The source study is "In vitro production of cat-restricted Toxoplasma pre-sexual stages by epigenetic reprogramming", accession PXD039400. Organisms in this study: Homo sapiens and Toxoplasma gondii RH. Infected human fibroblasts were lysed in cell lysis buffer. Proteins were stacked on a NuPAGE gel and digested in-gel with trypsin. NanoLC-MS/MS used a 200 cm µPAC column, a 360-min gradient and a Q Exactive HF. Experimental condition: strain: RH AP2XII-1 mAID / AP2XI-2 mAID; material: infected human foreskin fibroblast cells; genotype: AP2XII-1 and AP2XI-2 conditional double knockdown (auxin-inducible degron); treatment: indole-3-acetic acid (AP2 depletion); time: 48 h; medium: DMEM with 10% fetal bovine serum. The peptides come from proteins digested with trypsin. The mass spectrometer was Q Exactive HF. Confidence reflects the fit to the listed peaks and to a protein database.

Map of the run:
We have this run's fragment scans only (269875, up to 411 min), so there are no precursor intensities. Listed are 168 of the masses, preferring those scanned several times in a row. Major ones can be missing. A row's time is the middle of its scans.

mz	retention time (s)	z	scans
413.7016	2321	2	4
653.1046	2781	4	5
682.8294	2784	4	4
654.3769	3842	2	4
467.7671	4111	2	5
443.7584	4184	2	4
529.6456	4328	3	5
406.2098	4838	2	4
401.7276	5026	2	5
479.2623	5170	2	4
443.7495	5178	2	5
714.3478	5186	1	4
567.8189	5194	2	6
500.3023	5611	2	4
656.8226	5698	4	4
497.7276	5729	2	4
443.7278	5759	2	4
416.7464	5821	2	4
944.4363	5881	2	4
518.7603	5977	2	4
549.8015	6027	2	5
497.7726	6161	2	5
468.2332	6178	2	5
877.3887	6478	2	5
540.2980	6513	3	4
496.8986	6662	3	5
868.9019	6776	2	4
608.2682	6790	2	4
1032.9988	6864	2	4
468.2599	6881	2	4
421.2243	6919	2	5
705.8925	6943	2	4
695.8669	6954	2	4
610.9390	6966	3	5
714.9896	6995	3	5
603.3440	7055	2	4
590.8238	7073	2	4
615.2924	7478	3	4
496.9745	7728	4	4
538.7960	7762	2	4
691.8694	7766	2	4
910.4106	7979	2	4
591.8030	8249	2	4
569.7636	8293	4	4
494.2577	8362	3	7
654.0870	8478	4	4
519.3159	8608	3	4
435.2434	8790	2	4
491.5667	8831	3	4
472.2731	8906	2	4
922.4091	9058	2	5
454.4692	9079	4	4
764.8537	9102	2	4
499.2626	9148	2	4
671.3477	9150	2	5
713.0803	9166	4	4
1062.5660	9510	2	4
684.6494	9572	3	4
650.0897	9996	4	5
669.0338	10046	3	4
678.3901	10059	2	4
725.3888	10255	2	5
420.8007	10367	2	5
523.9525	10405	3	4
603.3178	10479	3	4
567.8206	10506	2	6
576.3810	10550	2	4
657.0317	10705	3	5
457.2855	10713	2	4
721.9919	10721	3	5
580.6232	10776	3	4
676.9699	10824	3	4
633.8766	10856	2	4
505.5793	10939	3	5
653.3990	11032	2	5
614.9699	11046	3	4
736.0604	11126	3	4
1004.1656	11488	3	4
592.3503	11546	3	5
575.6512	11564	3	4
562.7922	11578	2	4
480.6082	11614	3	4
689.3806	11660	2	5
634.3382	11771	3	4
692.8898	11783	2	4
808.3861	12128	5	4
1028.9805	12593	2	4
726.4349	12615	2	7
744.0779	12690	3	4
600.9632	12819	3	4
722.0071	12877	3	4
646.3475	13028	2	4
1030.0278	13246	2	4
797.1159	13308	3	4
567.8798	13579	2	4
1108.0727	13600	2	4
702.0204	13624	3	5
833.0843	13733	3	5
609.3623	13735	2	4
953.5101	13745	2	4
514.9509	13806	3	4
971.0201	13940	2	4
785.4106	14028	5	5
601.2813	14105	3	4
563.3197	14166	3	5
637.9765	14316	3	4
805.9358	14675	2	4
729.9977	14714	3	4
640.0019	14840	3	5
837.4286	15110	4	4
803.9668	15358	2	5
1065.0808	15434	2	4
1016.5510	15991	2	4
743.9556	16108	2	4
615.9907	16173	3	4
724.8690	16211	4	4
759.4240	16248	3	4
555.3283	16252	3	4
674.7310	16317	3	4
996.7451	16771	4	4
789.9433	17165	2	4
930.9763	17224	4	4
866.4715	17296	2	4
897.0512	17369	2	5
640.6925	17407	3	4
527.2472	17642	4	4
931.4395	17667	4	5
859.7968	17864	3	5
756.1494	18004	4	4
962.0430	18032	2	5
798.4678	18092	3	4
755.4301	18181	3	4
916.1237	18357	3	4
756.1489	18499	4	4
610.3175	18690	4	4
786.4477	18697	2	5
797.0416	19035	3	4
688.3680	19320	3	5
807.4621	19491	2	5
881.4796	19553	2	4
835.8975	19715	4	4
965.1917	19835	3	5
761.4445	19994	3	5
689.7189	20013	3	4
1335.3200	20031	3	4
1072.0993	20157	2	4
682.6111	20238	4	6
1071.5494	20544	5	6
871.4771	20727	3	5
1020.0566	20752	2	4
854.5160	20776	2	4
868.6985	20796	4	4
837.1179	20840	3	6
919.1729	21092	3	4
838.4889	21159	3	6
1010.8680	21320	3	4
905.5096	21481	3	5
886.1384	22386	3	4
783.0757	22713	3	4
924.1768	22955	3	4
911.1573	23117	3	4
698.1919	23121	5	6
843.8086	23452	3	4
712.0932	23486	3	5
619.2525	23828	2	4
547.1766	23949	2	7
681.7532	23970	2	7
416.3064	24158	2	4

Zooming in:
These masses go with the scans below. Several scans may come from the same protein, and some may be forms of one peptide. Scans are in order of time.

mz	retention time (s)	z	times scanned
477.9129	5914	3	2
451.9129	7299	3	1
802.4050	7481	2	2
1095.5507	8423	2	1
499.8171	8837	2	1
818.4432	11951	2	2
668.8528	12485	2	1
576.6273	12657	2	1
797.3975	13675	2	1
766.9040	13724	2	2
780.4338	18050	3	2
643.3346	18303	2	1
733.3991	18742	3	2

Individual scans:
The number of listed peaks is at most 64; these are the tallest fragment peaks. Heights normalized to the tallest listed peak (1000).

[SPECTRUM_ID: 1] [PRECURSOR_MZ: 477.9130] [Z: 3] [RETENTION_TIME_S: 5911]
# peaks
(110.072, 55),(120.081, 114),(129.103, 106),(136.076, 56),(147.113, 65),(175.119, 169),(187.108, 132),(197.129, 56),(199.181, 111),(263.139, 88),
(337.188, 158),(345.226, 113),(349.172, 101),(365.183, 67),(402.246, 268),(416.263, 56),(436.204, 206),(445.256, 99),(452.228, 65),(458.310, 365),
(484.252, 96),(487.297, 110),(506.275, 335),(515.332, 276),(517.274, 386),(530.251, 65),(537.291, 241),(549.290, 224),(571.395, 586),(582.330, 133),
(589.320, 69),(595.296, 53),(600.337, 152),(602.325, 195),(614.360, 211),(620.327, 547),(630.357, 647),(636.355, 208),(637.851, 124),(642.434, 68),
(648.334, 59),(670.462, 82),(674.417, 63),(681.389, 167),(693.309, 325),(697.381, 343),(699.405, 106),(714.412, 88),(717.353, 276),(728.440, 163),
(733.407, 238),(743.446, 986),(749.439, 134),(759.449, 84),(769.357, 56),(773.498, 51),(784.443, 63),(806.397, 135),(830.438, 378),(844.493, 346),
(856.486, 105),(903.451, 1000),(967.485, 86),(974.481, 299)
Assignment: ILAC(cam)APLYHW(diox)R [0.85]
Ions assigned:
110.072 → imm H
136.076 → imm Y
175.119 → y1
199.181 → a2
452.228 → y6²⁺
530.251 → y3
693.309 → y4
806.397 → y5
903.451 → y6
974.481 → y7

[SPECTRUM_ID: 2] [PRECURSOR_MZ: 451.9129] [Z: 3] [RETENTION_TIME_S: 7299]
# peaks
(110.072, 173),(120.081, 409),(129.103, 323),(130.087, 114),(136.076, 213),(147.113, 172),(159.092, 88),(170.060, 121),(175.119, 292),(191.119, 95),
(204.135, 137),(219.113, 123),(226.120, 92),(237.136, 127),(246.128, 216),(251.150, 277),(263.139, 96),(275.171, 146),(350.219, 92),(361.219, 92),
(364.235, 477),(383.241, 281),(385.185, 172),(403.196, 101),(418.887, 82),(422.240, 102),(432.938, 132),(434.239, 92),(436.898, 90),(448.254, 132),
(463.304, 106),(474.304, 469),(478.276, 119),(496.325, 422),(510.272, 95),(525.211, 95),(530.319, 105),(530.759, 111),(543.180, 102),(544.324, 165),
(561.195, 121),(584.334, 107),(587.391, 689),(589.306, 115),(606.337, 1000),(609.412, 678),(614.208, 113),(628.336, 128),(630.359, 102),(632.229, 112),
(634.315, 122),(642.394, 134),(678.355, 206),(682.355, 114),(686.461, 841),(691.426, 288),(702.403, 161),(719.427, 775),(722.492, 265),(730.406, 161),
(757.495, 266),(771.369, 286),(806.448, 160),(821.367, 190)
Assignment: C(cam)LDGDALLLHVK [0.99]
Ions assigned:
110.072 → imm H
129.103 → y1-H2O
130.087 → y1-NH3
147.113 → y1
246.128 → a2
383.241 → y3
496.325 → y4
561.195 → b5
609.412 → y5
632.229 → b6
722.492 → y6

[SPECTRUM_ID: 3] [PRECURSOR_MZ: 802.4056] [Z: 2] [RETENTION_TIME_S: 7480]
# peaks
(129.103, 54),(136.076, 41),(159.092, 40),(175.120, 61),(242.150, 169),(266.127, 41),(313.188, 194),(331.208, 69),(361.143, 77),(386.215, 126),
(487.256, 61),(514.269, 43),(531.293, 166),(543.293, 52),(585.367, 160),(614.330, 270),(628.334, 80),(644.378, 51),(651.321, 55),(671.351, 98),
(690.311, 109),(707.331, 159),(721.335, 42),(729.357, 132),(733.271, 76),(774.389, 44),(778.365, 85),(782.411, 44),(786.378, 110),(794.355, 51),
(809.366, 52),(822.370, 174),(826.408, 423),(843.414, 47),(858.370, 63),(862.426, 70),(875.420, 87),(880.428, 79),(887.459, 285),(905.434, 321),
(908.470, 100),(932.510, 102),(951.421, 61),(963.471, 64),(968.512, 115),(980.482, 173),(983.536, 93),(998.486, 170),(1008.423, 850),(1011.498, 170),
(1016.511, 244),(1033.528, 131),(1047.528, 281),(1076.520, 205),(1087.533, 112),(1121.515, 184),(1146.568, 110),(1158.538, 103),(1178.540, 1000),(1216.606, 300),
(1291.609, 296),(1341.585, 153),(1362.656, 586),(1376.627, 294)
Assignment: IQALGLGEDW(diox)NVEK [0.85]
Ions assigned:
129.103 → y1-H2O
159.092 → imm W
242.150 → b2
313.188 → b3
690.311 → y5-NH3
707.331 → y5
822.370 → y6
880.428 → b9-NH3
951.421 → y7
1008.423 → y8
1121.515 → y9
1178.540 → y10
1291.609 → y11
1362.656 → y12

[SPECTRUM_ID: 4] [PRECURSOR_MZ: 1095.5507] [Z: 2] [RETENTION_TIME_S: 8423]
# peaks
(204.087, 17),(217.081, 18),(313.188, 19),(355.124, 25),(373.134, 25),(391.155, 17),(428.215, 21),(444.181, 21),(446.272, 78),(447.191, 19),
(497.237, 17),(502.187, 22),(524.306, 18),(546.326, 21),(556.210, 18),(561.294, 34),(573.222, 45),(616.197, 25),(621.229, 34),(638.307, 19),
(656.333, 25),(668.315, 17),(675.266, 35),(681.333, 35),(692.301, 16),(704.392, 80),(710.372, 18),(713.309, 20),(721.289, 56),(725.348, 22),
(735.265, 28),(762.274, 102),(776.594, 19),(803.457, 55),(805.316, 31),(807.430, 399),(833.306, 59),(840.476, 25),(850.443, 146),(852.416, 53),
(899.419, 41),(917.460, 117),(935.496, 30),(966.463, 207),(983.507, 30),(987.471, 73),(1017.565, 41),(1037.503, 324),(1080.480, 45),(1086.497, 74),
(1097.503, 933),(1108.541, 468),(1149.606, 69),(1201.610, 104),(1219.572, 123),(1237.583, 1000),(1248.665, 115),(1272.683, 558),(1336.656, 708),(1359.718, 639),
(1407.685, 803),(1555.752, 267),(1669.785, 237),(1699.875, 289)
Assignment: SEVSSPSGVSPSADVVSALAASGK as its M+1 isotope [0.80]
Ions assigned:
217.081 → b2
428.215 → int. PSGVS
546.326 → y6
704.392 → y8
713.309 → b8-H2O
803.457 → y9
850.443 → y19²⁺
899.419 → b10-H2O
1017.565 → y11
1272.683 → y14
1359.718 → y15
1699.875 → y19

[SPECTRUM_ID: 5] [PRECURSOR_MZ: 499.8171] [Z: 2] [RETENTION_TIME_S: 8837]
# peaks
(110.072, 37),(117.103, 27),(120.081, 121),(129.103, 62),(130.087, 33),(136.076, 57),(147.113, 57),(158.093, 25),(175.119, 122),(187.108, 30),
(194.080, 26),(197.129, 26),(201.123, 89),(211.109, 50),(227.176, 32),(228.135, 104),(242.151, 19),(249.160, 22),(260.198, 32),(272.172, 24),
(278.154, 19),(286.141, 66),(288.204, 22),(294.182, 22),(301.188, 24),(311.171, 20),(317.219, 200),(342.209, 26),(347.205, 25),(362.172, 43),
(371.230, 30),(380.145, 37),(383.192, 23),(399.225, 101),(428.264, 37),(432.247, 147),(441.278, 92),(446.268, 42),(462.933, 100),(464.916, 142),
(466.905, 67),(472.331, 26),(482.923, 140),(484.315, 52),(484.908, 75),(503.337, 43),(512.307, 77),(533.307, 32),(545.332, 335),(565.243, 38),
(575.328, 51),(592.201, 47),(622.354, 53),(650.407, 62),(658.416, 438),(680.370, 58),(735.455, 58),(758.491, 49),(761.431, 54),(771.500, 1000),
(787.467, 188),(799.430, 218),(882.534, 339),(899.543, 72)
Assignment: VQLLLDGLK [0.99]
Ions assigned:
129.103 → y1-H2O
130.087 → y1-NH3
147.113 → y1
211.109 → b2-NH3
227.176 → int. LL
228.135 → b2
242.151 → int. QL
260.198 → y2
286.141 → int. LDG
317.219 → y3
399.225 → int. LLDG
432.247 → y4
441.278 → y8-H2O²⁺
545.332 → y5
658.416 → y6
771.500 → y7
882.534 → y8-NH3

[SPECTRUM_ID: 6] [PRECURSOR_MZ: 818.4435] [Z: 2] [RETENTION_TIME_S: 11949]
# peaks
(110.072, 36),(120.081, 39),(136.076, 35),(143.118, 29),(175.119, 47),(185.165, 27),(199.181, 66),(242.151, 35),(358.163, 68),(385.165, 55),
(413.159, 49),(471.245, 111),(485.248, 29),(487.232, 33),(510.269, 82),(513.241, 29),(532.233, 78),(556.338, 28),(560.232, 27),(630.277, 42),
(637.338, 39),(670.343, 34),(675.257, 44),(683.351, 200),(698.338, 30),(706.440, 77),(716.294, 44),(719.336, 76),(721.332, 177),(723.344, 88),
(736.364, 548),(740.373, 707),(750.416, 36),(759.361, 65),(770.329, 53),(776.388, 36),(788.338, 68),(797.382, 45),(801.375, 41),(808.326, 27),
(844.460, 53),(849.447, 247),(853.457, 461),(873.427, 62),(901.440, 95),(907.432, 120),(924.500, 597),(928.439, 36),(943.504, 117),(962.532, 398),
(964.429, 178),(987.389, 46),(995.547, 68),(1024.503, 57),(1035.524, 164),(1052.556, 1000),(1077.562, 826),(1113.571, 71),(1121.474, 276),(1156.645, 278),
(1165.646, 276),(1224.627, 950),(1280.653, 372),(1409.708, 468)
Assignment: LLEDIQALGPTFYR [0.99]
Ions assigned:
120.081 → imm F
136.076 → imm Y
175.119 → y1
199.181 → a2
242.151 → int. IQ
358.163 → int. LED
471.245 → b4
485.248 → y3
683.351 → y5
723.344 → y6-NH3
740.373 → y6
853.457 → y7
924.500 → y8
1035.524 → y9-NH3
1052.556 → y9
1165.646 → y10
1280.653 → y11
1409.708 → y12

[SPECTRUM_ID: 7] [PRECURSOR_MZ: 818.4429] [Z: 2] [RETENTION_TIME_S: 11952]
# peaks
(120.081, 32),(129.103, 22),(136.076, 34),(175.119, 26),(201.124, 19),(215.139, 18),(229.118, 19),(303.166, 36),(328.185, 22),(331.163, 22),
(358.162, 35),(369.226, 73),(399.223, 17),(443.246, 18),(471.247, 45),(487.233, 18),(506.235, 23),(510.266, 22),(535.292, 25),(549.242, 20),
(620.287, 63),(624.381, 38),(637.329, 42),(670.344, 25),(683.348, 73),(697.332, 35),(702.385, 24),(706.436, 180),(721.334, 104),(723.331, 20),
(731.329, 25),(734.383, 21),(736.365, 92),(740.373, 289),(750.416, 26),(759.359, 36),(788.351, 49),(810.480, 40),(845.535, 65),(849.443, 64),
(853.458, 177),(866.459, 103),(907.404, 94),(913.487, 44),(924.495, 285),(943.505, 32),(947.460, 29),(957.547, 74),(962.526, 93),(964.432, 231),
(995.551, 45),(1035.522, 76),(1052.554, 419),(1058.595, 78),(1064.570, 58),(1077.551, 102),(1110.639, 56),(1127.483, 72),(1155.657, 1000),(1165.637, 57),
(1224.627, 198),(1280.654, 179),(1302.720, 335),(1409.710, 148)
Same precursor as scan 6 and at about the same time. Recurring here: that scan's y5, y6, y7, y8, y9, y10, y11 and y12.
Assignment: LLEDIQALGPTFYR [0.99]
Ions assigned:
120.081 → imm F
136.076 → imm Y
175.119 → y1
358.162 → int. LED
471.247 → b4
683.348 → y5
740.373 → y6
853.458 → y7
924.495 → y8
1035.522 → y9-NH3
1052.554 → y9
1165.637 → y10
1280.654 → y11
1409.710 → y12
Probably mixed in: SSGVFPTFSVAAIPPR (2+), giving b4 331.163, y3 369.226, y6 624.381, y8 810.480, y9 957.547, y10 1058.595, y11 1155.657, y12 1302.720

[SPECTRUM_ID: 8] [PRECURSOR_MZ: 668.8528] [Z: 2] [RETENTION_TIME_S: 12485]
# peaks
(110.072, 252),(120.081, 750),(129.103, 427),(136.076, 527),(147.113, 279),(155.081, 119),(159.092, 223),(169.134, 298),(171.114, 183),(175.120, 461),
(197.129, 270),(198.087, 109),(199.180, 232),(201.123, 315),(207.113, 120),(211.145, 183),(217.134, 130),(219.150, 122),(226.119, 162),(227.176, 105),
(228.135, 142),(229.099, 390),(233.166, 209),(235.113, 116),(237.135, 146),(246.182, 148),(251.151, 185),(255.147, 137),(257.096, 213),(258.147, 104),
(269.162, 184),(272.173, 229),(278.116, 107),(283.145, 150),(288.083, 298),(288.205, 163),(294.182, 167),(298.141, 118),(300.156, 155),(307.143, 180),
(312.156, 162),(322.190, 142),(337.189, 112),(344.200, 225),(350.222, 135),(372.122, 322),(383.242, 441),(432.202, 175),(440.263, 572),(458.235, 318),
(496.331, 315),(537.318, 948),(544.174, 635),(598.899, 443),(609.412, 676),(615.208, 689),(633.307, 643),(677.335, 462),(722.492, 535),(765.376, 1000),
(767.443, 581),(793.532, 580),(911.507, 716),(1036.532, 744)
Relative to scan 2, this peptide measures about 17.03 Da lighter. Recurring here: scan 2's y1, y3, y4, y5 and y6. Shifted by that mass: that scan's b5 to 544.174, b6 to 615.208.
Assignment: C(pyrocam)LDGDALLLHVK [0.75]
Ions assigned:
110.072 → imm H
129.103 → y1-H2O
147.113 → y1
229.099 → a2
246.182 → y2
257.096 → b2
288.083 → int. DGD
300.156 → int. DAL
350.222 → int. LHV
372.122 → b3
383.242 → y3
496.331 → y4
544.174 → b5
609.412 → y5
615.208 → b6
722.492 → y6
793.532 → y7

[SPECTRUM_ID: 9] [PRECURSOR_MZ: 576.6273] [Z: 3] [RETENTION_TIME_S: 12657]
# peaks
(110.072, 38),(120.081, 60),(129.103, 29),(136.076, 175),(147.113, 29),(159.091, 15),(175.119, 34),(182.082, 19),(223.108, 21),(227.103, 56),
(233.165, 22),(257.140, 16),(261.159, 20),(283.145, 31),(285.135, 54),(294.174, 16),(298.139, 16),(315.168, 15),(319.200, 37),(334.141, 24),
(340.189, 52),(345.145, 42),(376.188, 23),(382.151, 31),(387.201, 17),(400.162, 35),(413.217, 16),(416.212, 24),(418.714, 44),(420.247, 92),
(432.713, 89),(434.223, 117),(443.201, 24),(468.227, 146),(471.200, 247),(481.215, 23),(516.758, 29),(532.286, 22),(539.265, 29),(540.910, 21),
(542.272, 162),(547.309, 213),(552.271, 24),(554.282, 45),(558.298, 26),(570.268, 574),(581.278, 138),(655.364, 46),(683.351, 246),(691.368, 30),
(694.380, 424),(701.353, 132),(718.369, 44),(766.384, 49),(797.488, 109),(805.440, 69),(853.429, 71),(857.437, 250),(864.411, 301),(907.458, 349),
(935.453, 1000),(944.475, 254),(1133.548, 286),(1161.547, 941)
Assignment: HFDAVLTSYFLDTAK [0.99]
Ions assigned:
110.072 → imm H
120.081 → imm F
129.103 → y1-H2O
136.076 → imm Y
147.113 → y1
257.140 → a2
285.135 → b2
319.200 → y3
334.141 → int. FDA
376.188 → int. FLD
382.151 → b3-H2O
400.162 → b3
416.212 → y4-H2O
434.223 → y4
471.200 → b4
542.272 → a5
547.309 → y5
570.268 → b5
683.351 → b6
694.380 → y6
766.384 → b7-H2O
853.429 → b8-H2O
857.437 → y7
944.475 → y8

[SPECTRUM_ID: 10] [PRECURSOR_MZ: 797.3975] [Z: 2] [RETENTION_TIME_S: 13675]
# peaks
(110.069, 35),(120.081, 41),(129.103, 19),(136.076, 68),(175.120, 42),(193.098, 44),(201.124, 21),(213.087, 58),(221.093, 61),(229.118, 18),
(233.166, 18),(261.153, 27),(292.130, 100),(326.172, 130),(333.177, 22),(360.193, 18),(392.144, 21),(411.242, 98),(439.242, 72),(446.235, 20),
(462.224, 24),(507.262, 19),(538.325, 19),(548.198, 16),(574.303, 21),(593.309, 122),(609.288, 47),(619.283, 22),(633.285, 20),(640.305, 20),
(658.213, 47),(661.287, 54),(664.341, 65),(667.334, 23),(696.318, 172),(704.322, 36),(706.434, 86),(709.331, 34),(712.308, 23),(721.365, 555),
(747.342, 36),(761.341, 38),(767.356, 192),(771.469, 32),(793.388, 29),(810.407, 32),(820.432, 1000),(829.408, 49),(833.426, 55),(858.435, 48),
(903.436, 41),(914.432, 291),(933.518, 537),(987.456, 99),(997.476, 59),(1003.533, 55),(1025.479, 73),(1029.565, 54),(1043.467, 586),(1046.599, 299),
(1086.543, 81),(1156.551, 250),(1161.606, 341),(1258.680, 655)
Assignment: N(deam)GYPDLIVGAFGVDR [0.95]
Ions assigned:
120.081 → imm F
136.076 → imm Y
175.120 → y1
193.098 → int. GY-CO
201.124 → int. DL-CO
213.087 → int. PD
221.093 → int. GY
229.118 → int. DL
326.172 → int. PDL
446.235 → y4
538.325 → int. PDLIV
548.198 → b5
593.309 → y5
633.285 → a6
661.287 → b6
664.341 → y6
721.365 → y7
820.432 → y8
933.518 → y9
1029.565 → y10-NH3
1046.599 → y10
1258.680 → y12

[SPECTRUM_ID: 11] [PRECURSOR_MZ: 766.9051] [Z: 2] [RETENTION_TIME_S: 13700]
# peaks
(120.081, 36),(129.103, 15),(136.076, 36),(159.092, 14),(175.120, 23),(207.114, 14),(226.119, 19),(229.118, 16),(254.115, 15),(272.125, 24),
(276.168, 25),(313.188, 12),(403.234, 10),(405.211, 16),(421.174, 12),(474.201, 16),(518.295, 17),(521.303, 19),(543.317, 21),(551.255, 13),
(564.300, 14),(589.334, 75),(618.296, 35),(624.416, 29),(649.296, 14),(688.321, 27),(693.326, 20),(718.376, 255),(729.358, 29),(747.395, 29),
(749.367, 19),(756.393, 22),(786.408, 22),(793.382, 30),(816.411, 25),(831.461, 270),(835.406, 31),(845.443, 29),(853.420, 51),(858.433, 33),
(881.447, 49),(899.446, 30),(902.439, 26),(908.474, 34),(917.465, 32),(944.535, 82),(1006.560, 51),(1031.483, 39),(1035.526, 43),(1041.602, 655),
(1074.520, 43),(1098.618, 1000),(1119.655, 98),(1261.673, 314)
Assignment: EAAYGPLLEALETR [0.99]
Ions assigned:
136.076 → imm Y
175.120 → y1
254.115 → b3-H2O
272.125 → b3
276.168 → y2
405.211 → y3
474.201 → b5-H2O
518.295 → y4
521.303 → y9²⁺
589.334 → y5
718.376 → y6
831.461 → y7
1041.602 → y9
1098.618 → y10
1261.673 → y11

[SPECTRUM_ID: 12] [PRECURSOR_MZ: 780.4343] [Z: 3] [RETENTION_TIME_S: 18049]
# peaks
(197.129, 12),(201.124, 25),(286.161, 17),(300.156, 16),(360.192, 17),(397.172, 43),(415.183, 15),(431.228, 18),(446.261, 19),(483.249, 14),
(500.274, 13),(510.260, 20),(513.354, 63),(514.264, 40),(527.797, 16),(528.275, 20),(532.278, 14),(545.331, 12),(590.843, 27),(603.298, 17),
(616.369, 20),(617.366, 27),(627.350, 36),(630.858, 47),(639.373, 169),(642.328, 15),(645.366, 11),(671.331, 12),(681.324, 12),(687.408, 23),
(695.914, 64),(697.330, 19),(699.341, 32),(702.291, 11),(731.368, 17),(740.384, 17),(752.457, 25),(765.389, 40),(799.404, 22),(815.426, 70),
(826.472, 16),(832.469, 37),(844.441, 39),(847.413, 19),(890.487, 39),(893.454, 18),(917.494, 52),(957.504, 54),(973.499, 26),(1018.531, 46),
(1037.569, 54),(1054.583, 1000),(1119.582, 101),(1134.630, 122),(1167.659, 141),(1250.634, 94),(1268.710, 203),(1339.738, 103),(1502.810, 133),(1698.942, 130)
Assignment: EVADLIPVYATLPLLQQHYR [0.99]
Ions assigned:
197.129 → int. PV
201.124 → a2
300.156 → b3
360.192 → int. PVY
397.172 → b4-H2O
415.183 → b4
431.228 → int. PVYA
500.274 → a5
510.260 → b5-H2O
527.797 → y8²⁺
528.275 → b5
532.278 → int. PVYAT
603.298 → y4
645.366 → int. PVYATL
731.368 → y5
844.441 → y6
1037.569 → y8-NH3
1054.583 → y8
1167.659 → y9
1268.710 → y10
1339.738 → y11
1502.810 → y12
1698.942 → y14
Probably mixed in: TALSDAASVASLMTTTEAAVVEAK (3+), giving y4 446.261, y5 545.331, y6 616.369, y7 687.408, y9 917.494, y12 1250.634

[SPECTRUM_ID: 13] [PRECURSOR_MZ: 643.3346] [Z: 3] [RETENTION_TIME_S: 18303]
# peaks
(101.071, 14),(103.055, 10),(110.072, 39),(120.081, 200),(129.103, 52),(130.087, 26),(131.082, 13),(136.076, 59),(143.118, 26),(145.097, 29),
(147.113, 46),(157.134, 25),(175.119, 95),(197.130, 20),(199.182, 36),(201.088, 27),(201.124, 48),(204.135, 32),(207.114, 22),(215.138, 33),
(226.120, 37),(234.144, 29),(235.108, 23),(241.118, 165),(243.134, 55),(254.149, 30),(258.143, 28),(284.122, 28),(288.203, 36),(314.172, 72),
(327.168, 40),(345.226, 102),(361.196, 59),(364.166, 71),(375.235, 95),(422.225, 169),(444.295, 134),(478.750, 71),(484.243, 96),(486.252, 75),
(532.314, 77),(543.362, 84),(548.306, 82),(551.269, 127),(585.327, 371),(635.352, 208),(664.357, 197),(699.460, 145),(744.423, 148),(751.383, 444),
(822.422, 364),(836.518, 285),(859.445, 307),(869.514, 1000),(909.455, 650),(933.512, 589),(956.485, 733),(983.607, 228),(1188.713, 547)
Assignment: TALEAVTSFVSASLESTSK [0.98]
Ions assigned:
120.081 → imm F
129.103 → y1-H2O
130.087 → y1-NH3
145.097 → a2
147.113 → y1
234.144 → y2
258.143 → int. VSA
314.172 → int. ALE
422.225 → y4
486.252 → b5
551.269 → y5
585.327 → b6
664.357 → y6
751.383 → y7
822.422 → y8
909.455 → y9

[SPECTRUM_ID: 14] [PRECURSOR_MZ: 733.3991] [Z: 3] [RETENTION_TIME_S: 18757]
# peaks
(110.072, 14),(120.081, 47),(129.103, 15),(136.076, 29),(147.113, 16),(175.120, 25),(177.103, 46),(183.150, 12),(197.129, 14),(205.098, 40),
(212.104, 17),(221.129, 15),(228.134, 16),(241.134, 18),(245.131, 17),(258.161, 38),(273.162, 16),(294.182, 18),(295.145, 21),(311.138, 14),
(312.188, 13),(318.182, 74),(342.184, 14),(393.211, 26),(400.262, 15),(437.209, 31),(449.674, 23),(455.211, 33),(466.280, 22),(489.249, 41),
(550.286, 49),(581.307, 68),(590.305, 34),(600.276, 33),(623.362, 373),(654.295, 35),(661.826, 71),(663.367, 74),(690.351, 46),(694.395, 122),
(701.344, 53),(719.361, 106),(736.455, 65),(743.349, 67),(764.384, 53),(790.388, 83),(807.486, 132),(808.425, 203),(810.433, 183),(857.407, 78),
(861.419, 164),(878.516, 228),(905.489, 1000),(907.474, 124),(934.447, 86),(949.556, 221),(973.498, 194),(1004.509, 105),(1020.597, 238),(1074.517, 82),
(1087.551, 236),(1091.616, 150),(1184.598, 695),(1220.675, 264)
Assignment: GFLAPPFFTEAAAAALPTHLR [0.99]
Ions assigned:
110.072 → imm H
120.081 → imm F
175.120 → y1
177.103 → a2
205.098 → b2
245.131 → int. PF
295.145 → int. FF
312.188 → y5²⁺
318.182 → b3
342.184 → int. PPF
466.280 → y9-H2O²⁺
489.249 → int. PPFF
623.362 → y5
736.455 → y6
807.486 → y7
808.425 → y15²⁺
878.516 → y8
905.489 → y17²⁺
949.556 → y9
1020.597 → y10
1220.675 → y12

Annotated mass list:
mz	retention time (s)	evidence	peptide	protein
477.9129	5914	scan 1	ILAC(cam)APLYHW(diox)R	ITGAV
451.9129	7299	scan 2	C(cam)LDGDALLLHVK	RING-type domain-containing protein (V4Z0Z2)
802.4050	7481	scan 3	IQALGLGEDW(diox)NVEK	PLOD1
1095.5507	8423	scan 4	SEVSSPSGVSPSADVVSALAASGK as its M+1 isotope (uncertain)	carnosine N-methyltransferase (A0A0F7UY56), if the peptide is right
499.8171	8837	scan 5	VQLLLDGLK	RING-type domain-containing protein (V4Z0Z2)
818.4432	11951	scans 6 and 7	LLEDIQALGPTFYR	RING-type domain-containing protein (V4Z0Z2)
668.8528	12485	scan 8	C(pyrocam)LDGDALLLHVK (uncertain)	RING-type domain-containing protein (V4Z0Z2), if the peptide is right
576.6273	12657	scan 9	HFDAVLTSYFLDTAK	carnosine N-methyltransferase (A0A0F7UY56)
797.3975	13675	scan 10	N(deam)GYPDLIVGAFGVDR	ITGAV
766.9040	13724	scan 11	EAAYGPLLEALETR	carnosine N-methyltransferase (A0A0F7UY56)
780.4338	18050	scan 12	EVADLIPVYATLPLLQQHYR	RING-type domain-containing protein (V4Z0Z2)
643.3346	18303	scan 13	TALEAVTSFVSASLESTSK	RING-type domain-containing protein (V4Z0Z2)
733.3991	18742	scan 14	GFLAPPFFTEAAAAALPTHLR	RING-type domain-containing protein (V4Z0Z2)

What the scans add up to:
- Scans 1 and 10: 2 peptides of Integrin alpha-V (ITGAV, P06756, Homo sapiens). These scans cover residues 135-145 and 447-461 of its 1048 residues.
- Scans 2, 5, 6, 7, 12, 13 and 14: 6 peptides of RING-type domain-containing protein (BN1205_085345, V4Z0Z2, Toxoplasma gondii). These scans cover residues 213-233, 428-439, 485-504, 953-980 and 1190-1203 of its 1456 residues. Scan 8 may belong here too.
- Scans 9 and 11: 2 peptides of carnosine N-methyltransferase (BN1205_090100, A0A0F7UY56, Toxoplasma gondii). These scans cover residues 339-352 and 480-494 of its 595 residues. Scan 4 may belong here too.